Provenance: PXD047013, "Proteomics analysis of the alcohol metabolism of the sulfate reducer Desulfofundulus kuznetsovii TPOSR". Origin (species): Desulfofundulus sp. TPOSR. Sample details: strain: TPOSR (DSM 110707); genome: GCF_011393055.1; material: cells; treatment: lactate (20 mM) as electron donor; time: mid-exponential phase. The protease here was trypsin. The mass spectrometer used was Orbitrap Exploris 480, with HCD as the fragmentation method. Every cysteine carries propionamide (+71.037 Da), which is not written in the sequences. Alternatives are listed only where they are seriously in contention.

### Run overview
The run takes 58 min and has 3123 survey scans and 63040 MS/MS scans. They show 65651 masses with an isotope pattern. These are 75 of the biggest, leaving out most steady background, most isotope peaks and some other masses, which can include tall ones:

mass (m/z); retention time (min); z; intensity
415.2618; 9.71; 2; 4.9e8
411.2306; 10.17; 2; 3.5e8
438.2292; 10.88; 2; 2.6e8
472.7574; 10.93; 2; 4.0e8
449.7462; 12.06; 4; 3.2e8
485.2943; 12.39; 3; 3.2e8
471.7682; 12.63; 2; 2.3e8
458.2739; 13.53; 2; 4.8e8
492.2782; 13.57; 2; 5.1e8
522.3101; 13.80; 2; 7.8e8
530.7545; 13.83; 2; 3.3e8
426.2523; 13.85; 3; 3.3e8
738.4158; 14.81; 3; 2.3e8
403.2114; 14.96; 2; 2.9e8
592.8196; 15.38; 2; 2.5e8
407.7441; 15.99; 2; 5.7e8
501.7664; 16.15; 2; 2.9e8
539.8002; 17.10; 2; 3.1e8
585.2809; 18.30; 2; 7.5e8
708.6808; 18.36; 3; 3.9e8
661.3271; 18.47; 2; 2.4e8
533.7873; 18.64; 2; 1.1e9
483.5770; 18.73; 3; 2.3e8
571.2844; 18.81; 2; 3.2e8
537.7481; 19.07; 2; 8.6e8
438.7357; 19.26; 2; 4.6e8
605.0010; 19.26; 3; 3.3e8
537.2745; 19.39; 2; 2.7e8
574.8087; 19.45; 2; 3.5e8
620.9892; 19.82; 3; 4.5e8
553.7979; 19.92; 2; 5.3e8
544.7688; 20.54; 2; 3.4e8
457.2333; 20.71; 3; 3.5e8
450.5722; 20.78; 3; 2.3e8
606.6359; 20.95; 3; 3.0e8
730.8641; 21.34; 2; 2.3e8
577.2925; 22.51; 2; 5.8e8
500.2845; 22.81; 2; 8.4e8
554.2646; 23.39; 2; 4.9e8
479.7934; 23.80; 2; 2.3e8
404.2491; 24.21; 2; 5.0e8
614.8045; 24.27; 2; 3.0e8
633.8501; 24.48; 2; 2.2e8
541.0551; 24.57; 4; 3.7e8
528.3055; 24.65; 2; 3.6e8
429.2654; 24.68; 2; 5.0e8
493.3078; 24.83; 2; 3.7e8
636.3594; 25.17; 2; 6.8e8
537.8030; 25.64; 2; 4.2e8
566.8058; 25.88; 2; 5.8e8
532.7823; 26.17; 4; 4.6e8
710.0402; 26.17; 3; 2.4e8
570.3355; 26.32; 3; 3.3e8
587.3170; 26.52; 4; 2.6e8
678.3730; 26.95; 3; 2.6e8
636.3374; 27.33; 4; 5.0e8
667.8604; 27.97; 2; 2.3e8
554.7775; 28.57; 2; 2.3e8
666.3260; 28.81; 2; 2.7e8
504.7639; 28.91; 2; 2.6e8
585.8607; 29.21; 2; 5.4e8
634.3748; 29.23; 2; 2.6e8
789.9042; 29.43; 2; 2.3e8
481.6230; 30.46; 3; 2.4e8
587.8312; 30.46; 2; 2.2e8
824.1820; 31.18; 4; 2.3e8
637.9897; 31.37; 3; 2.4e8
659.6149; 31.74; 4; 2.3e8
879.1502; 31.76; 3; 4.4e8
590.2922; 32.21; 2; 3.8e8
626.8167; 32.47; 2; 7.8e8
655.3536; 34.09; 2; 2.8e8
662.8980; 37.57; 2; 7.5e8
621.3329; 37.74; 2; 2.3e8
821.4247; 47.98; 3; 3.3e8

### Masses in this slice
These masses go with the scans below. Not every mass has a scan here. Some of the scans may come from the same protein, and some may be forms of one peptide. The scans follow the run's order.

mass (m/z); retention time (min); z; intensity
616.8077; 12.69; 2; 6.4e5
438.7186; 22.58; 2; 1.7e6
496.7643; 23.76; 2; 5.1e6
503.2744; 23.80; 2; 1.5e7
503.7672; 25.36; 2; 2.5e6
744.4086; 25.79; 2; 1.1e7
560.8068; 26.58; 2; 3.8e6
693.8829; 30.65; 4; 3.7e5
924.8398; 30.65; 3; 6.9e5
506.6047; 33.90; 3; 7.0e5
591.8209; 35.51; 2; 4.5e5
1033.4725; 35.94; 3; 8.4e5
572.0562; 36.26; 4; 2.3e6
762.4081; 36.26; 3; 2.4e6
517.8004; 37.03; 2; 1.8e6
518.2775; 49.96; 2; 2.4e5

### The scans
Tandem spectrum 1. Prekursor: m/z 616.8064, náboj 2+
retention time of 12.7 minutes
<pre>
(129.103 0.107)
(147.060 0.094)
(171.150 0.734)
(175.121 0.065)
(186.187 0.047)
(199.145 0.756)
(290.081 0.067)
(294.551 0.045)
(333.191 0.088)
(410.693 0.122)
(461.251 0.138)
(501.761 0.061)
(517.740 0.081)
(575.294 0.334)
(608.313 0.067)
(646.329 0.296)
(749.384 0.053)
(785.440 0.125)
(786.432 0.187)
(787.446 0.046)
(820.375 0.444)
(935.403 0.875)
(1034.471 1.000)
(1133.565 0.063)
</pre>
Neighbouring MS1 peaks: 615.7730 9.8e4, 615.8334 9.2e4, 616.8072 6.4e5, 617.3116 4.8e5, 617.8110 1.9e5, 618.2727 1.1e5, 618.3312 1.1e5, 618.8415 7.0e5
Proposed sequence: VVVDCANGAASR (confidence 90%)
Protein: Phosphoglucosamine mutase (glmM, A0A1M6E4G1, Desulfofundulus thermosubterraneus)
Assignments: 171.150 is a2, 175.121 is y1, 199.145 is b2, 290.081 is int(DC), 333.191 is y3, 410.693 is y8++, 461.251 is y5, 517.740 is y10++, 575.294 is y6, 646.329 is y7, 820.375 is y8, 935.403 is y9, 1034.471 is y10

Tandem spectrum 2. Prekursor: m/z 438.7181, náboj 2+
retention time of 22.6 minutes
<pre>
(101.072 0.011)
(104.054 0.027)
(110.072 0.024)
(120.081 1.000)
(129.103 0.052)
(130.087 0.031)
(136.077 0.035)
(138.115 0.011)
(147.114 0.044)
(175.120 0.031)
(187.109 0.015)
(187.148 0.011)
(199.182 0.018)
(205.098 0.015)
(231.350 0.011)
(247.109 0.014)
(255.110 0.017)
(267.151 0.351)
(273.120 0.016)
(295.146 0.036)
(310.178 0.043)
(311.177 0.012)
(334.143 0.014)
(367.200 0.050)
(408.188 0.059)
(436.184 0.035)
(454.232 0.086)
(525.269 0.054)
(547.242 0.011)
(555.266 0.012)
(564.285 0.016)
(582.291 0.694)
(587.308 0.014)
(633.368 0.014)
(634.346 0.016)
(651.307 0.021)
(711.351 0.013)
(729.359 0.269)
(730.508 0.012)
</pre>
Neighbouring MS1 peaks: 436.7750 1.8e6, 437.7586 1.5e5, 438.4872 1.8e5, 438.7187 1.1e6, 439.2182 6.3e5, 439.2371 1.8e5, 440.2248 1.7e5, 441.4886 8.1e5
Proposed sequence: FFGASGYK (confidence 99%)
Protein: Phosphoglucosamine mutase (glmM, A0A1M6E4G1, Desulfofundulus thermosubterraneus)
Assignments: 120.081 is Imm-F, 129.103 is y1-H2O, 130.087 is y1-NH3, 136.077 is Imm-Y, 147.114 is y1, 205.098 is int(FG), 267.151 is a2, 273.120 is int(GASG), 295.146 is b2, 310.178 is y2, 367.200 is y3, 454.232 is y4, 525.269 is y5, 564.285 is y6-H2O, 582.291 is y6, 711.351 is y7-H2O, 729.359 is y7

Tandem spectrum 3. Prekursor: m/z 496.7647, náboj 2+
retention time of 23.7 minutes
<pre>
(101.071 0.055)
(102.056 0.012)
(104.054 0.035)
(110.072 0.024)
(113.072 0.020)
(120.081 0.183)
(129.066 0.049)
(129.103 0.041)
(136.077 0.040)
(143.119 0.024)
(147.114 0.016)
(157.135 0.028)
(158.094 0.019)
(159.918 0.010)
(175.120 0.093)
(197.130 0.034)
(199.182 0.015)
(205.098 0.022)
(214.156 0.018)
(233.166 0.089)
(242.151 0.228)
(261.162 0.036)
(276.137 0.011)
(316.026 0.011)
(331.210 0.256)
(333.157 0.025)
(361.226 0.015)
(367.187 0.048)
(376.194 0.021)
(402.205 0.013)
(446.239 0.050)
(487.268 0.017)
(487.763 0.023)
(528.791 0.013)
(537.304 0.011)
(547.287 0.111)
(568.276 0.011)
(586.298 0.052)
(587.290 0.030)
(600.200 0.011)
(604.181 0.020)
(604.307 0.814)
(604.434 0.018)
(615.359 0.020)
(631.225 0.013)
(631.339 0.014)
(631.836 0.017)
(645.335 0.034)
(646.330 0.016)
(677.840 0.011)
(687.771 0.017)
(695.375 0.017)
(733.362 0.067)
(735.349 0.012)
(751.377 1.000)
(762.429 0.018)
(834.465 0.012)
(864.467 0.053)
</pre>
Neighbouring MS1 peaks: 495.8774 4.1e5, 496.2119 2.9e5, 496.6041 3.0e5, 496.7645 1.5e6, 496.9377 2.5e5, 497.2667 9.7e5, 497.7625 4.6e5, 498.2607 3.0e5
Proposed sequence: GAIFGTDGVR (confidence 99%)
Protein: Phosphoglucosamine mutase (glmM, A0A1M6E4G1, Desulfofundulus thermosubterraneus)
Assignments: 101.071 is a2, 120.081 is Imm-F, 129.066 is b2, 158.094 is y1-NH3, 175.120 is y1, 205.098 is int(FG), 214.156 is a3, 233.166 is int(IF-CO), 242.151 is b3, 261.162 is int(IF), 331.210 is y3, 367.187 is y7-H2O++, 376.194 is y7++, 446.239 is b5, 487.763 is precursor-H2O++, 547.287 is b6, 586.298 is y6-H2O, 604.307 is y6, 733.362 is y7-H2O, 751.377 is y7, 864.467 is y8

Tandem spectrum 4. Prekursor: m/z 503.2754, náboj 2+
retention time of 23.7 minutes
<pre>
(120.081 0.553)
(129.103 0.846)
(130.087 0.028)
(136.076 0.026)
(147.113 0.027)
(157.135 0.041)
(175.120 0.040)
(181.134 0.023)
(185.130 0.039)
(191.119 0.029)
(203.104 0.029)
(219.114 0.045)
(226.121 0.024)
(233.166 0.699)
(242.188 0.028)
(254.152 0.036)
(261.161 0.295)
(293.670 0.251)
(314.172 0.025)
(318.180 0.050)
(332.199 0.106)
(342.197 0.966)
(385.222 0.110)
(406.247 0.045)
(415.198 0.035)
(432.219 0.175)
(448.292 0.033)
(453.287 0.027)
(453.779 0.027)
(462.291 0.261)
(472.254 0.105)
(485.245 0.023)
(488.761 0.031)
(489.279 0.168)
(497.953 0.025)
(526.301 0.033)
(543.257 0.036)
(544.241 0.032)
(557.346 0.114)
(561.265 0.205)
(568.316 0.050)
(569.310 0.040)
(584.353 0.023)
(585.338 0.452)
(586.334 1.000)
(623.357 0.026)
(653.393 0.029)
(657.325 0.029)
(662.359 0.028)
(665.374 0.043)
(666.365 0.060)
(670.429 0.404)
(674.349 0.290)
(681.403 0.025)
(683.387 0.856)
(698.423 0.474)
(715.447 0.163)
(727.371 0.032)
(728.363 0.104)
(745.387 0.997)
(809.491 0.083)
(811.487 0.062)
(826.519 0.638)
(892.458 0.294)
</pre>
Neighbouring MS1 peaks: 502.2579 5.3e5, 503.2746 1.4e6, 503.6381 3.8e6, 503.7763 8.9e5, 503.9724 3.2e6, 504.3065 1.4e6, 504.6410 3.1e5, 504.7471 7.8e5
Proposed sequence: LFALENGNK (confidence 99%)
Protein: 7,8-dihydropterin-6-yl-methyl-4-(Beta-D-ribofuranosyl)aminobenzene 5'-phosphate synthase (SAMN02745219_02672, A0A1M6JQZ3, Desulfofundulus thermosubterraneus)
Assignments: 120.081 is Imm-F, 129.103 is y1-H2O, 130.087 is y1-NH3, 147.113 is y1, 233.166 is a2, 261.161 is b2, 314.172 is int(ALE), 318.180 is y3, 332.199 is b3, 415.198 is y4-NH3, 432.219 is y4, 543.257 is y5-H2O, 544.241 is y5-NH3, 561.265 is y5, 657.325 is y6-NH3, 674.349 is y6, 727.371 is b7-H2O, 728.363 is b7-NH3, 745.387 is b7, 892.458 is y8
Looks chimeric with: RLDSLIKPPGSLGR, 3+, precursor 503.64. Ions: 175.120 is y1, 385.222 is b3, 472.254 is b4, 489.279 is y5, 585.338 is b5, 586.334 is y6, 683.387 is y7, 698.423 is b6, 811.487 is y8, 826.519 is b7

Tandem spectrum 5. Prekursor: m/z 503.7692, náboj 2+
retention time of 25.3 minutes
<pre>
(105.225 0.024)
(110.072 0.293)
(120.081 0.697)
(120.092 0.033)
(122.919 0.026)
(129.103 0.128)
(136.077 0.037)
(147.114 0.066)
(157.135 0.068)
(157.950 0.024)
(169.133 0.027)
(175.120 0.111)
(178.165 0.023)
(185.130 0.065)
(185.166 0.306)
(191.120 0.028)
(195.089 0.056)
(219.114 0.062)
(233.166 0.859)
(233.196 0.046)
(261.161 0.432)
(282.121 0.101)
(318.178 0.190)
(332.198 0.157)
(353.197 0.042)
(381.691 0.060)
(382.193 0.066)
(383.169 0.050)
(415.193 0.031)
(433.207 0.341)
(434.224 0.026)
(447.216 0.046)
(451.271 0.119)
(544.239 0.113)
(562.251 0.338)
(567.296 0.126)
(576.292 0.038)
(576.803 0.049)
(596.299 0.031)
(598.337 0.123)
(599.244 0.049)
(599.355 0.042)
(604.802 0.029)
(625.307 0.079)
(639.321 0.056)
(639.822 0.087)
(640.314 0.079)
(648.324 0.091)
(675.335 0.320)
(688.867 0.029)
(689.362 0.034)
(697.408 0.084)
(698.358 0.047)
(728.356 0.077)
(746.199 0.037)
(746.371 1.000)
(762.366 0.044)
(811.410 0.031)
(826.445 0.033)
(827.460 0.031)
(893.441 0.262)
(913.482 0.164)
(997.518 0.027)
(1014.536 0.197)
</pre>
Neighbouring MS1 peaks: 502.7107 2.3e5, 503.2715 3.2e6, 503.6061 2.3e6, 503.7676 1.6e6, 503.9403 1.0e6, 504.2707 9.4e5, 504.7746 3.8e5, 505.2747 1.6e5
Compared with scan 4, this peptide measures about 0.99 Da heavier. The peaks in common include that scan's b2, b3, y1 and y3. Shifted by that mass: that scan's b7 to 746.371, y4 to 433.207, y5 to 562.251, y6 to 675.335, y8 to 893.441.
Proposed sequence: LFALEN(+0.98)GNK (confidence 70%) or LFALENGN(+0.98)K (confidence 20%)
Protein: 7,8-dihydropterin-6-yl-methyl-4-(Beta-D-ribofuranosyl)aminobenzene 5'-phosphate synthase (SAMN02745219_02672, A0A1M6JQZ3, Desulfofundulus thermosubterraneus)
Assignments (first sequence): 120.081 is Imm-F, 129.103 is y1-H2O, 147.114 is y1, 157.135 is int(AL-CO), 185.130 is int(AL), 191.120 is int(FA-CO), 219.114 is int(FA), 233.166 is a2, 261.161 is b2, 318.178 is y3, 332.198 is b3, 415.193 is y4-H2O, 433.207 is y4, 544.239 is y5-H2O, 562.251 is y5, 675.335 is y6, 746.371 is b7, 893.441 is y8

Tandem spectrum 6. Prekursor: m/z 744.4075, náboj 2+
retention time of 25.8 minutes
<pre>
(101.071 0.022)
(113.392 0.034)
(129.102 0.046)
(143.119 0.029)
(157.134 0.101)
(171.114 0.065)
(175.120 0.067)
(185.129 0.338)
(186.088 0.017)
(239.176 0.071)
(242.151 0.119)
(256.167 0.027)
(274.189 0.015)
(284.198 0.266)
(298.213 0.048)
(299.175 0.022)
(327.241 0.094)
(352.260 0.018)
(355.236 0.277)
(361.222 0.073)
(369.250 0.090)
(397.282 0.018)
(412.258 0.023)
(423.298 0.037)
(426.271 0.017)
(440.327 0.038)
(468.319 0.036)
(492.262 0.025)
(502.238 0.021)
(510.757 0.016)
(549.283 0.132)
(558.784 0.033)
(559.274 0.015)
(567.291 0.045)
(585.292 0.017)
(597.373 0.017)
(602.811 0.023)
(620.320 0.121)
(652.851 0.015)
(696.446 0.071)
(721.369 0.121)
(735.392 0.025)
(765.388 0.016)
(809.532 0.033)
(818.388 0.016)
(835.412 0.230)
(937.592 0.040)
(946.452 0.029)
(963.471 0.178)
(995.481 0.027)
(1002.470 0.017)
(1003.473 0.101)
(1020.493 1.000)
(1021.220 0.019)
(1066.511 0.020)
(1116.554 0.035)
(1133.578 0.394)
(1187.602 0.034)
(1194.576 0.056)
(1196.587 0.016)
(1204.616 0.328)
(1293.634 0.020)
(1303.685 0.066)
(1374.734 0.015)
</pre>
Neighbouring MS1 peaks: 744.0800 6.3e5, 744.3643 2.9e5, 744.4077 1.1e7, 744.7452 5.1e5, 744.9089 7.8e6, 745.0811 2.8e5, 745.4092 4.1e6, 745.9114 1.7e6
Proposed sequence: IAVALGQNTAGMSVR (confidence 99%)
Protein: Iron-containing alcohol dehydrogenase (GFC01_10190, A0A6N7IR89, Desulfofundulus thermobenzoicus)
Assignments: 101.071 is Imm-Q, 143.119 is int(AV-CO), 157.134 is a2, 171.114 is int(AV), 175.120 is y1, 185.129 is b2, 186.088 is int(GQ), 242.151 is int(AVA), 274.189 is y2, 284.198 is b3, 299.175 is int(LGQ), 327.241 is a4, 355.236 is b4, 361.222 is y3, 440.327 is a5, 468.319 is b5, 492.262 is y4, 502.238 is y10-NH3++, 549.283 is y5, 558.784 is y11-NH3++, 567.291 is y11++, 602.811 is y12++, 620.320 is y6, 721.369 is y7, 818.388 is y8-NH3, 835.412 is y8, 946.452 is y9-NH3, 963.471 is y9, 1003.473 is y10-NH3, 1020.493 is y10, 1116.554 is y11-NH3, 1133.578 is y11, 1204.616 is y12, 1303.685 is y13

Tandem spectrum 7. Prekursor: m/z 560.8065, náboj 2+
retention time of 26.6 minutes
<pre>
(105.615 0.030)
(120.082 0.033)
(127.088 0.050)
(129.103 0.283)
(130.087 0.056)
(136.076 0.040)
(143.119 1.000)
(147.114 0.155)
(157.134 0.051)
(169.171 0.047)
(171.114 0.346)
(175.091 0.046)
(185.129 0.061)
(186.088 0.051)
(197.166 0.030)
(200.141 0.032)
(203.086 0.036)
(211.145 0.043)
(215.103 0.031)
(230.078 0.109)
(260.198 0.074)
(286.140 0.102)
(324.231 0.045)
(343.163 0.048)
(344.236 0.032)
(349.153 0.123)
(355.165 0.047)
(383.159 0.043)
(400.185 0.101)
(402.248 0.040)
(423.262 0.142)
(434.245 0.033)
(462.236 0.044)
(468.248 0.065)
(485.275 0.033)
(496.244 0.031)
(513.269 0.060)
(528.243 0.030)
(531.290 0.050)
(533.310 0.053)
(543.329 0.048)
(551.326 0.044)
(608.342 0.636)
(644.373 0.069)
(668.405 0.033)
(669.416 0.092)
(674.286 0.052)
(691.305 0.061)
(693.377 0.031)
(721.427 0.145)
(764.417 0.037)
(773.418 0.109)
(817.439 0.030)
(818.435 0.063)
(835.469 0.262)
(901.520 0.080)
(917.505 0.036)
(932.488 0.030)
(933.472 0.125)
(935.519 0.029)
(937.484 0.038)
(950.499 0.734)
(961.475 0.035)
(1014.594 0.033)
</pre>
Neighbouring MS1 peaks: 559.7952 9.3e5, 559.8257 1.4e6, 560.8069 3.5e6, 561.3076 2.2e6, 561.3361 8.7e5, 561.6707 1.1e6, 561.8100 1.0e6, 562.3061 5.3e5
Proposed sequence: AVDNIGQYIK (confidence 99%)
Protein: Iron-containing alcohol dehydrogenase (GFC01_10190, A0A6N7IR89, Desulfofundulus thermobenzoicus)
Assignments: 129.103 is y1-H2O, 130.087 is y1-NH3, 136.076 is Imm-Y, 143.119 is a2, 147.114 is y1, 171.114 is b2, 186.088 is int(GQ), 215.103 is int(VD), 230.078 is int(DN), 260.198 is y2, 286.140 is b3, 343.163 is int(DNI), 349.153 is int(GQY), 383.159 is b4-NH3, 400.185 is b4, 423.262 is y3, 462.236 is int(IGQY), 485.275 is a5, 496.244 is b5-NH3, 513.269 is b5, 533.310 is y4-H2O, 551.326 is y4, 608.342 is y5, 721.427 is y6, 835.469 is y7, 932.488 is y8-H2O, 933.472 is y8-NH3, 950.499 is y8

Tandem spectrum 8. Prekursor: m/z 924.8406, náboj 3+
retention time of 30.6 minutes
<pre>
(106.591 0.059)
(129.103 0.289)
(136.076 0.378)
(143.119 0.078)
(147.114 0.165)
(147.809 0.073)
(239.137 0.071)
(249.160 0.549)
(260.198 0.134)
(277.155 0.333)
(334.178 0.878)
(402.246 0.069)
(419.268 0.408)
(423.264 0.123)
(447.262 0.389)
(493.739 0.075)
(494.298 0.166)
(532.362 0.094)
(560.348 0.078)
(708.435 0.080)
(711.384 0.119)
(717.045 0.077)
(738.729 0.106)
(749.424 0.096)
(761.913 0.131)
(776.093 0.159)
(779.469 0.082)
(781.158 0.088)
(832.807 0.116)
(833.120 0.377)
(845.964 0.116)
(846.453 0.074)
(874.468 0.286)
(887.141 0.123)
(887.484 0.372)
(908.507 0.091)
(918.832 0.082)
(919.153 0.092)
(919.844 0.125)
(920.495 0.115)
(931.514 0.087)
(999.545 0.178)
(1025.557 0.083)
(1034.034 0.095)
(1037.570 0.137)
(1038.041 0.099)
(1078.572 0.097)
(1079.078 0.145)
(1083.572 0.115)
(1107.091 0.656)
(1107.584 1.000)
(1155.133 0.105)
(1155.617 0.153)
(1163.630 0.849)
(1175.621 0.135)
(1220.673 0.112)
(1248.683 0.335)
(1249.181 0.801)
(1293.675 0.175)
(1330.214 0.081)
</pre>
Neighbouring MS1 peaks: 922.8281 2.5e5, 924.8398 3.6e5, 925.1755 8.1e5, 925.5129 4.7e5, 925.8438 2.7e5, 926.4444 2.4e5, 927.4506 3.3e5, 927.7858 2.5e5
Proposed sequence: IYGIIGGTHLGPATKEQQEATIAYLK (confidence 99%)
Protein: 7,8-dihydropterin-6-yl-methyl-4-(Beta-D-ribofuranosyl)aminobenzene 5'-phosphate synthase (SAMN02745219_02672, A0A1M6JQZ3, Desulfofundulus thermosubterraneus)
Assignments: 129.103 is y1-H2O, 136.076 is Imm-Y, 147.114 is y1, 239.137 is y4-NH3++, 249.160 is a2, 260.198 is y2, 277.155 is b2, 334.178 is b3, 419.268 is a4, 423.264 is y3, 447.262 is b4, 494.298 is y4, 560.348 is b5, 708.435 is y6, 711.384 is y12++, 761.913 is y13++, 779.469 is y7, 845.964 is y15++, 874.468 is y16++, 887.141 is y25+++, 887.484 is y25+++ isotope, 908.507 is y8, 918.832 is precursor-H2O+++, 919.153 is precursor-NH3+++, 999.545 is y18++, 1078.572 is y20++, 1079.078 is y20++ isotope, 1083.572 is b21++, 1107.091 is y21++, 1107.584 is y21++ isotope, 1155.133 is y22-NH3++, 1163.630 is y22++, 1175.621 is b23++, 1248.683 is y24++, 1249.181 is y24++ isotope, 1293.675 is y11, 1330.214 is y25++

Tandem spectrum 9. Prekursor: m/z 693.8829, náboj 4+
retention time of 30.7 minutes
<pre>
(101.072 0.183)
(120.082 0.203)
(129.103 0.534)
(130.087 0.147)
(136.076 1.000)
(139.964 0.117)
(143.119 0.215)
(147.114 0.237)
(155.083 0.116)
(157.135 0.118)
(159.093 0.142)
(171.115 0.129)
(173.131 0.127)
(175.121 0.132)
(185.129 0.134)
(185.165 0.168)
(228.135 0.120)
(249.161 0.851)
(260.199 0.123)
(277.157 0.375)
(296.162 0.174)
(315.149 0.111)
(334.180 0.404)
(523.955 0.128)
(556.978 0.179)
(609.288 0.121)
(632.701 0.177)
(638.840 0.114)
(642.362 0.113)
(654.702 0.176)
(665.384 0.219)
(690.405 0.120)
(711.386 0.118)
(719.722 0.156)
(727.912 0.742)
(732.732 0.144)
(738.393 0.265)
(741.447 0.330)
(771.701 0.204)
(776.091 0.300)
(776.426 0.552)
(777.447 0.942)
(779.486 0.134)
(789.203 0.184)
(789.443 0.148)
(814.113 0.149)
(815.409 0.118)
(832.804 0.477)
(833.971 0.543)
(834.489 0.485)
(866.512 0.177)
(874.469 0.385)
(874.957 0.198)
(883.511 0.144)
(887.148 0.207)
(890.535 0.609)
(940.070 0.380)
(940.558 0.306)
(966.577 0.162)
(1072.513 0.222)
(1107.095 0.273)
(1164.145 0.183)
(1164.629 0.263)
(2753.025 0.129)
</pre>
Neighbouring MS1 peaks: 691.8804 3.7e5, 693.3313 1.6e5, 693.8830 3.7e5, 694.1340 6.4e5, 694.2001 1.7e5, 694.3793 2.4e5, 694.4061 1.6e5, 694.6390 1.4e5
Same neutral mass as scan 8, at another charge and at about the same time. The peaks in common include that scan's b2, b3, y1, y2, y12++, y16++, y21++ and y25+++.
Proposed sequence: IYGIIGGTHLGPATKEQQEATIAYLK (confidence 90%)
Protein: 7,8-dihydropterin-6-yl-methyl-4-(Beta-D-ribofuranosyl)aminobenzene 5'-phosphate synthase (SAMN02745219_02672, A0A1M6JQZ3, Desulfofundulus thermosubterraneus)
Assignments: 101.072 is Imm-Q, 129.103 is y1-H2O, 130.087 is y1-NH3, 136.076 is Imm-Y, 147.114 is y1, 228.135 is int(IGG), 249.161 is a2, 260.199 is y2, 277.157 is b2, 334.180 is b3, 638.840 is y11-NH3++, 711.386 is y12++, 738.393 is y21+++, 776.091 is y22+++, 776.426 is y22+++ isotope, 832.804 is y24+++, 874.469 is y16++, 887.148 is y25+++, 1107.095 is y21++, 1164.629 is y10

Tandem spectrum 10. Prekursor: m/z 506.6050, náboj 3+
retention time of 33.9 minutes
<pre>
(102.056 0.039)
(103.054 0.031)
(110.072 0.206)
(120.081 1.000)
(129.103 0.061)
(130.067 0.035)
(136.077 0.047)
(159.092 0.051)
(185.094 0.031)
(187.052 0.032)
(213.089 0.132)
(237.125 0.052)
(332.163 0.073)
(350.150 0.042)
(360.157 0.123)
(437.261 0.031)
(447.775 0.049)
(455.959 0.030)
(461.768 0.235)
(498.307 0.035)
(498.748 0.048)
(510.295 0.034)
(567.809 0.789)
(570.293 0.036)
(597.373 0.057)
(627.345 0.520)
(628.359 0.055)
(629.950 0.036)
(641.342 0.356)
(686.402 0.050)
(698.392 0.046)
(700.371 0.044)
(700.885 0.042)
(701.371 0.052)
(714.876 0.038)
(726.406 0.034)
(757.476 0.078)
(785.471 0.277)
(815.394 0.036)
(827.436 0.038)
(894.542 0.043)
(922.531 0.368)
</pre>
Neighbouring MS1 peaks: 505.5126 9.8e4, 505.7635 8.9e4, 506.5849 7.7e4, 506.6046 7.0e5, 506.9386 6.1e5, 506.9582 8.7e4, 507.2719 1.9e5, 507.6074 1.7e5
Proposed sequence: GRLPVYVHPDFFA (confidence 99%)
Protein: 7,8-dihydropterin-6-yl-methyl-4-(Beta-D-ribofuranosyl)aminobenzene 5'-phosphate synthase (SAMN02745219_02672, A0A1M6JQZ3, Desulfofundulus thermosubterraneus)
Assignments: 110.072 is Imm-H, 120.081 is Imm-F, 136.077 is Imm-Y, 185.094 is int(PD-CO), 213.089 is int(PD), 237.125 is y2, 350.150 is int(HPD), 360.157 is int(PDF), 461.768 is b8++, 510.295 is b9++, 567.809 is b10++, 641.342 is b11++, 686.402 is b6, 714.876 is b12++, 757.476 is a7, 785.471 is b7, 922.531 is b8

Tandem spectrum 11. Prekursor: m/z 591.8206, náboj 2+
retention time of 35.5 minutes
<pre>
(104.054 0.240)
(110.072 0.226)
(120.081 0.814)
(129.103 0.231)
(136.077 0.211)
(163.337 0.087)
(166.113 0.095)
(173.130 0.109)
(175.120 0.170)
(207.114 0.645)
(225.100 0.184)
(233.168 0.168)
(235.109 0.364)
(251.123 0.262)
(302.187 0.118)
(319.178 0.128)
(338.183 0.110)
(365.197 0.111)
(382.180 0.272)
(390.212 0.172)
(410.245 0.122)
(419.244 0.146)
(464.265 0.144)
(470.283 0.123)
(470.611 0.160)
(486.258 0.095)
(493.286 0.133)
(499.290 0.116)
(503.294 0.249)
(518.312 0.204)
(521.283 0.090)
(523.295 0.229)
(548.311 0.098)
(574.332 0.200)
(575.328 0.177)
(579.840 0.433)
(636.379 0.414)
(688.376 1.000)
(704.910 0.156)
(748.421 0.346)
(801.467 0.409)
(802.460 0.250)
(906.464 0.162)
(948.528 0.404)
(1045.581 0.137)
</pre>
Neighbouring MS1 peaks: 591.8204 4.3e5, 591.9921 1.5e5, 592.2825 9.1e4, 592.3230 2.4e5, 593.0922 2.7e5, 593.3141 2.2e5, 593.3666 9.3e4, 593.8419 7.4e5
Proposed sequence: SFFINALAGSR (confidence 99%)
Protein: Ribosome biogenesis GTPase A (SAMN02745219_02977, A0A1M6KUZ8, Desulfofundulus thermosubterraneus)
Assignments: 120.081 is Imm-F, 175.120 is y1, 207.114 is a2, 235.109 is b2, 319.178 is y3, 382.180 is b3, 390.212 is y4, 486.258 is y5-NH3, 503.294 is y5, 548.311 is y10++, 574.332 is y6, 688.376 is y7, 801.467 is y8, 948.528 is y9

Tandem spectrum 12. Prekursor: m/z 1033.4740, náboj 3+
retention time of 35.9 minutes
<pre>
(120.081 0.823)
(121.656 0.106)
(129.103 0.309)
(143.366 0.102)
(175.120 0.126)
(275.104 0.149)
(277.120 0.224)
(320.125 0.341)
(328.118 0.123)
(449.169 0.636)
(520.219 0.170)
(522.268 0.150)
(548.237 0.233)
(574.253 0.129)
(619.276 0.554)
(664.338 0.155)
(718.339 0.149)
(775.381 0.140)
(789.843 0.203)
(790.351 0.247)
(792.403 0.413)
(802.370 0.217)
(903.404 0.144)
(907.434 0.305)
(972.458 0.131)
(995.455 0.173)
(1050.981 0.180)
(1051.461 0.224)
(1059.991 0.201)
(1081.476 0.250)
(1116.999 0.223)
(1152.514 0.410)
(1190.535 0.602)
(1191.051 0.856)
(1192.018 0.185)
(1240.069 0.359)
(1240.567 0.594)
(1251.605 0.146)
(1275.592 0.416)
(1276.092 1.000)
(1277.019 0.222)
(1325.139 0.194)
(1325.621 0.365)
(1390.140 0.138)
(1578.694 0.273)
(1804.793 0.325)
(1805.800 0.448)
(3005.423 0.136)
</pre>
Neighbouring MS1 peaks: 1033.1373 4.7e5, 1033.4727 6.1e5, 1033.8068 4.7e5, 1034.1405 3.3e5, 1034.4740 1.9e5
Proposed sequence: DGFEVAVFDQGKPEPDDVACDQAAEFAR at M+1 (confidence 99%)
Protein: Iron-containing alcohol dehydrogenase (GFC01_10190, A0A6N7IR89, Desulfofundulus thermobenzoicus)
Assignments: 120.081 is Imm-F, 175.120 is y1, 277.120 is int(FE), 320.125 is b3, 449.169 is b4, 522.268 is y4, 548.237 is b5, 619.276 is b6, 664.338 is y6, 718.339 is b7, 775.381 is y7-NH3, 789.843 is y14++, 790.351 is y14++ isotope, 792.403 is y7, 907.434 is y8, 995.455 is y18++, 1050.981 is y19-NH3++, 1081.476 is y9, 1116.999 is y20++, 1152.514 is y10, 1190.535 is y21++, 1240.069 is y22++, 1240.567 is y22++ isotope, 1275.592 is y23++, 1276.092 is y23++ isotope, 1578.694 is y14, 1804.793 is y16, 1805.800 is y16 isotope

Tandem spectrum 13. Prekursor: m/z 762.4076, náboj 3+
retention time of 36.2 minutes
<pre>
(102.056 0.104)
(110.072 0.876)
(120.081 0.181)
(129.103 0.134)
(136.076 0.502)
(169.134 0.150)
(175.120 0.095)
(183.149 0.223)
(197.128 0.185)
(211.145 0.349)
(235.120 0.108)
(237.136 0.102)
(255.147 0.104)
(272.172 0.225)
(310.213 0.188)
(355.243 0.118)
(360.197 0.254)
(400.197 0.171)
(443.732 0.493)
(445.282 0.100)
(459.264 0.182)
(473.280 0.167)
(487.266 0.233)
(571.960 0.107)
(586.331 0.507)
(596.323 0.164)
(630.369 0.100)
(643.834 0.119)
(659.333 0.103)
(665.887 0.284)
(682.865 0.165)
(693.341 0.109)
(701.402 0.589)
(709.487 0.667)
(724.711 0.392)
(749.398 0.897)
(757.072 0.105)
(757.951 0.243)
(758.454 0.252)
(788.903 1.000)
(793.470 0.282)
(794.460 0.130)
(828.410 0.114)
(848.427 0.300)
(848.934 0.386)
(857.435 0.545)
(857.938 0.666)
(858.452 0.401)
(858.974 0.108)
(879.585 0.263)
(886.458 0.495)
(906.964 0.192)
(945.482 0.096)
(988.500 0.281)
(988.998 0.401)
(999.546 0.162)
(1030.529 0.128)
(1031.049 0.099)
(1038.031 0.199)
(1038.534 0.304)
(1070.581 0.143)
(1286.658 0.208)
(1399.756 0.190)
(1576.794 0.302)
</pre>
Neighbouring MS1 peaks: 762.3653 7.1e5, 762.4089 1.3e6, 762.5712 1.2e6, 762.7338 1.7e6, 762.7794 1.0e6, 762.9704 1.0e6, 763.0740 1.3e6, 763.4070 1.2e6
Proposed sequence: LPVYVHPDFFALHYVSQPR (confidence 99%)
Protein: 7,8-dihydropterin-6-yl-methyl-4-(Beta-D-ribofuranosyl)aminobenzene 5'-phosphate synthase (SAMN02745219_02672, A0A1M6JQZ3, Desulfofundulus thermosubterraneus)
Assignments: 110.072 is Imm-H, 120.081 is Imm-F, 136.076 is Imm-Y, 169.134 is int(PV-CO), 175.120 is y1, 183.149 is a2, 197.128 is int(PV), 211.145 is b2, 235.120 is int(HP), 237.136 is int(VH), 255.147 is y2-NH3, 272.172 is y2, 310.213 is b3, 360.197 is int(PVY), 443.732 is y7++, 445.282 is a4, 459.264 is int(PVYV), 473.280 is b4, 487.266 is y4, 586.331 is y5, 596.323 is int(PVYVH), 643.834 is b11++, 659.333 is y16+++, 682.865 is y11++, 724.711 is y18+++, 749.398 is y6, 788.903 is y13++, 848.427 is y14-H2O++, 848.934 is y14-NH3++, 857.435 is y14++, 857.938 is y14++ isotope, 886.458 is y7, 906.964 is y15++, 988.500 is y16++, 988.998 is y16++ isotope, 999.546 is y8, 1038.031 is y17++, 1038.534 is y17++ isotope, 1070.581 is y9, 1286.658 is b11, 1399.756 is b12, 1576.794 is y13

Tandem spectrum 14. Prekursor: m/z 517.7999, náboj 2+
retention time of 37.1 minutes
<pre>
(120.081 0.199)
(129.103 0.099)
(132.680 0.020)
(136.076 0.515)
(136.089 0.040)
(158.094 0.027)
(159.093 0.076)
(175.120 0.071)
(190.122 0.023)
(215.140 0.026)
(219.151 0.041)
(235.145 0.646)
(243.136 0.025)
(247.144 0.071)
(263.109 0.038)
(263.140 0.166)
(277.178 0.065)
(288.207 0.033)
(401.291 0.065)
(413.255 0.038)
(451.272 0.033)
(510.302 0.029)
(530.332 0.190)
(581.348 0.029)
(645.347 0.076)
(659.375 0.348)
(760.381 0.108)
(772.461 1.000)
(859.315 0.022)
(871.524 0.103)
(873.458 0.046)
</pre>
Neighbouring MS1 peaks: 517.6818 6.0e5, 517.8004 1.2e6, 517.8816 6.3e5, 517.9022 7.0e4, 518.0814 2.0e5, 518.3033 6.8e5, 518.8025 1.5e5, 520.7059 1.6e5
Proposed sequence: YVLEELLR (confidence 99%)
Protein: Phosphoglucosamine mutase (glmM, A0A1M6E4G1, Desulfofundulus thermosubterraneus)
Assignments: 136.076 is Imm-Y, 158.094 is y1-NH3, 175.120 is y1, 215.140 is int(LE-CO), 235.145 is a2, 243.136 is int(LE), 263.140 is b2, 288.207 is y2, 401.291 is y3, 530.332 is y4, 659.375 is y5, 772.461 is y6, 871.524 is y7

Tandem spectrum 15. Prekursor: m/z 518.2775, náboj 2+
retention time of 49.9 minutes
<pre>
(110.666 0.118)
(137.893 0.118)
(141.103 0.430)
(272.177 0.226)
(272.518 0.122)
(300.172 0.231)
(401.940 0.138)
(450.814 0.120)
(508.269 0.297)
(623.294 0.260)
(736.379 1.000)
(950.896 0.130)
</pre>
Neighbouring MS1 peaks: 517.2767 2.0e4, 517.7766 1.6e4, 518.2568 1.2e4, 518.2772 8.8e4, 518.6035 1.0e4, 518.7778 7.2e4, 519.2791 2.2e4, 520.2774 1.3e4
Proposed sequence: LWLDWFR (confidence 99%)
Protein: Ribosome biogenesis GTPase A (SAMN02745219_02977, A0A1M6KUZ8, Desulfofundulus thermosubterraneus)
Assignments: 272.177 is a2, 300.172 is b2, 508.269 is y3, 623.294 is y4, 736.379 is y5

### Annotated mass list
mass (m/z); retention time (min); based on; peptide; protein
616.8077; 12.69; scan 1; VVVDCANGAASR; glmM
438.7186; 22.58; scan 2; FFGASGYK; glmM
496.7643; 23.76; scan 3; GAIFGTDGVR; glmM
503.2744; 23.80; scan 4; LFALENGNK; 7,8-dihydropterin-6-yl-methyl-4-(Beta-D-ribofuranosyl)aminobenzene 5'-phosphate synthase (A0A1M6JQZ3)
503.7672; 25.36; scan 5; LFALEN(+0.98)GNK (site uncertain); 7,8-dihydropterin-6-yl-methyl-4-(Beta-D-ribofuranosyl)aminobenzene 5'-phosphate synthase (A0A1M6JQZ3)
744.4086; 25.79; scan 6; IAVALGQNTAGMSVR; Iron-containing alcohol dehydrogenase (A0A6N7IR89)
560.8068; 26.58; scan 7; AVDNIGQYIK; Iron-containing alcohol dehydrogenase (A0A6N7IR89)
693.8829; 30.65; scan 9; IYGIIGGTHLGPATKEQQEATIAYLK; 7,8-dihydropterin-6-yl-methyl-4-(Beta-D-ribofuranosyl)aminobenzene 5'-phosphate synthase (A0A1M6JQZ3)
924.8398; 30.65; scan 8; IYGIIGGTHLGPATKEQQEATIAYLK; 7,8-dihydropterin-6-yl-methyl-4-(Beta-D-ribofuranosyl)aminobenzene 5'-phosphate synthase (A0A1M6JQZ3)
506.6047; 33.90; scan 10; GRLPVYVHPDFFA; 7,8-dihydropterin-6-yl-methyl-4-(Beta-D-ribofuranosyl)aminobenzene 5'-phosphate synthase (A0A1M6JQZ3)
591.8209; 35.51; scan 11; SFFINALAGSR; Ribosome biogenesis GTPase A (A0A1M6KUZ8)
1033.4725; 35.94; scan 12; DGFEVAVFDQGKPEPDDVACDQAAEFAR at M+1; Iron-containing alcohol dehydrogenase (A0A6N7IR89)
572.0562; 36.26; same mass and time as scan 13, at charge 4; LPVYVHPDFFALHYVSQPR; 7,8-dihydropterin-6-yl-methyl-4-(Beta-D-ribofuranosyl)aminobenzene 5'-phosphate synthase (A0A1M6JQZ3)
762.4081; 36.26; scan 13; LPVYVHPDFFALHYVSQPR; 7,8-dihydropterin-6-yl-methyl-4-(Beta-D-ribofuranosyl)aminobenzene 5'-phosphate synthase (A0A1M6JQZ3)
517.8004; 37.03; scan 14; YVLEELLR; glmM
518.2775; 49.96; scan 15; LWLDWFR; Ribosome biogenesis GTPase A (A0A1M6KUZ8)

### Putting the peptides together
- Scans 1, 2, 3 and 14: 4 peptides of Phosphoglucosamine mutase (glmM, A0A1M6E4G1, Desulfofundulus thermosubterraneus). These scans cover residues 10-19, 119-126, 183-194 and 317-324 of its 453 residues.
- Scans 4, 5, 8, 9, 10 and 13: 4 peptides of 7,8-dihydropterin-6-yl-methyl-4-(Beta-D-ribofuranosyl)aminobenzene 5'-phosphate synthase (SAMN02745219_02672, A0A1M6JQZ3, Desulfofundulus thermosubterraneus). These scans cover residues 83-103, 155-163 and 209-234 of its 282 residues.
- Scans 6, 7 and 12: 3 peptides of Iron-containing alcohol dehydrogenase (GFC01_10190, A0A6N7IR89, Desulfofundulus thermobenzoicus). These scans cover residues 22-31, 63-90 and 308-322 of its 400 residues.
- Scans 11 and 15: 2 peptides of Ribosome biogenesis GTPase A (SAMN02745219_02977, A0A1M6KUZ8, Desulfofundulus thermosubterraneus). These scans cover residues 70-76 and 134-144 of its 282 residues.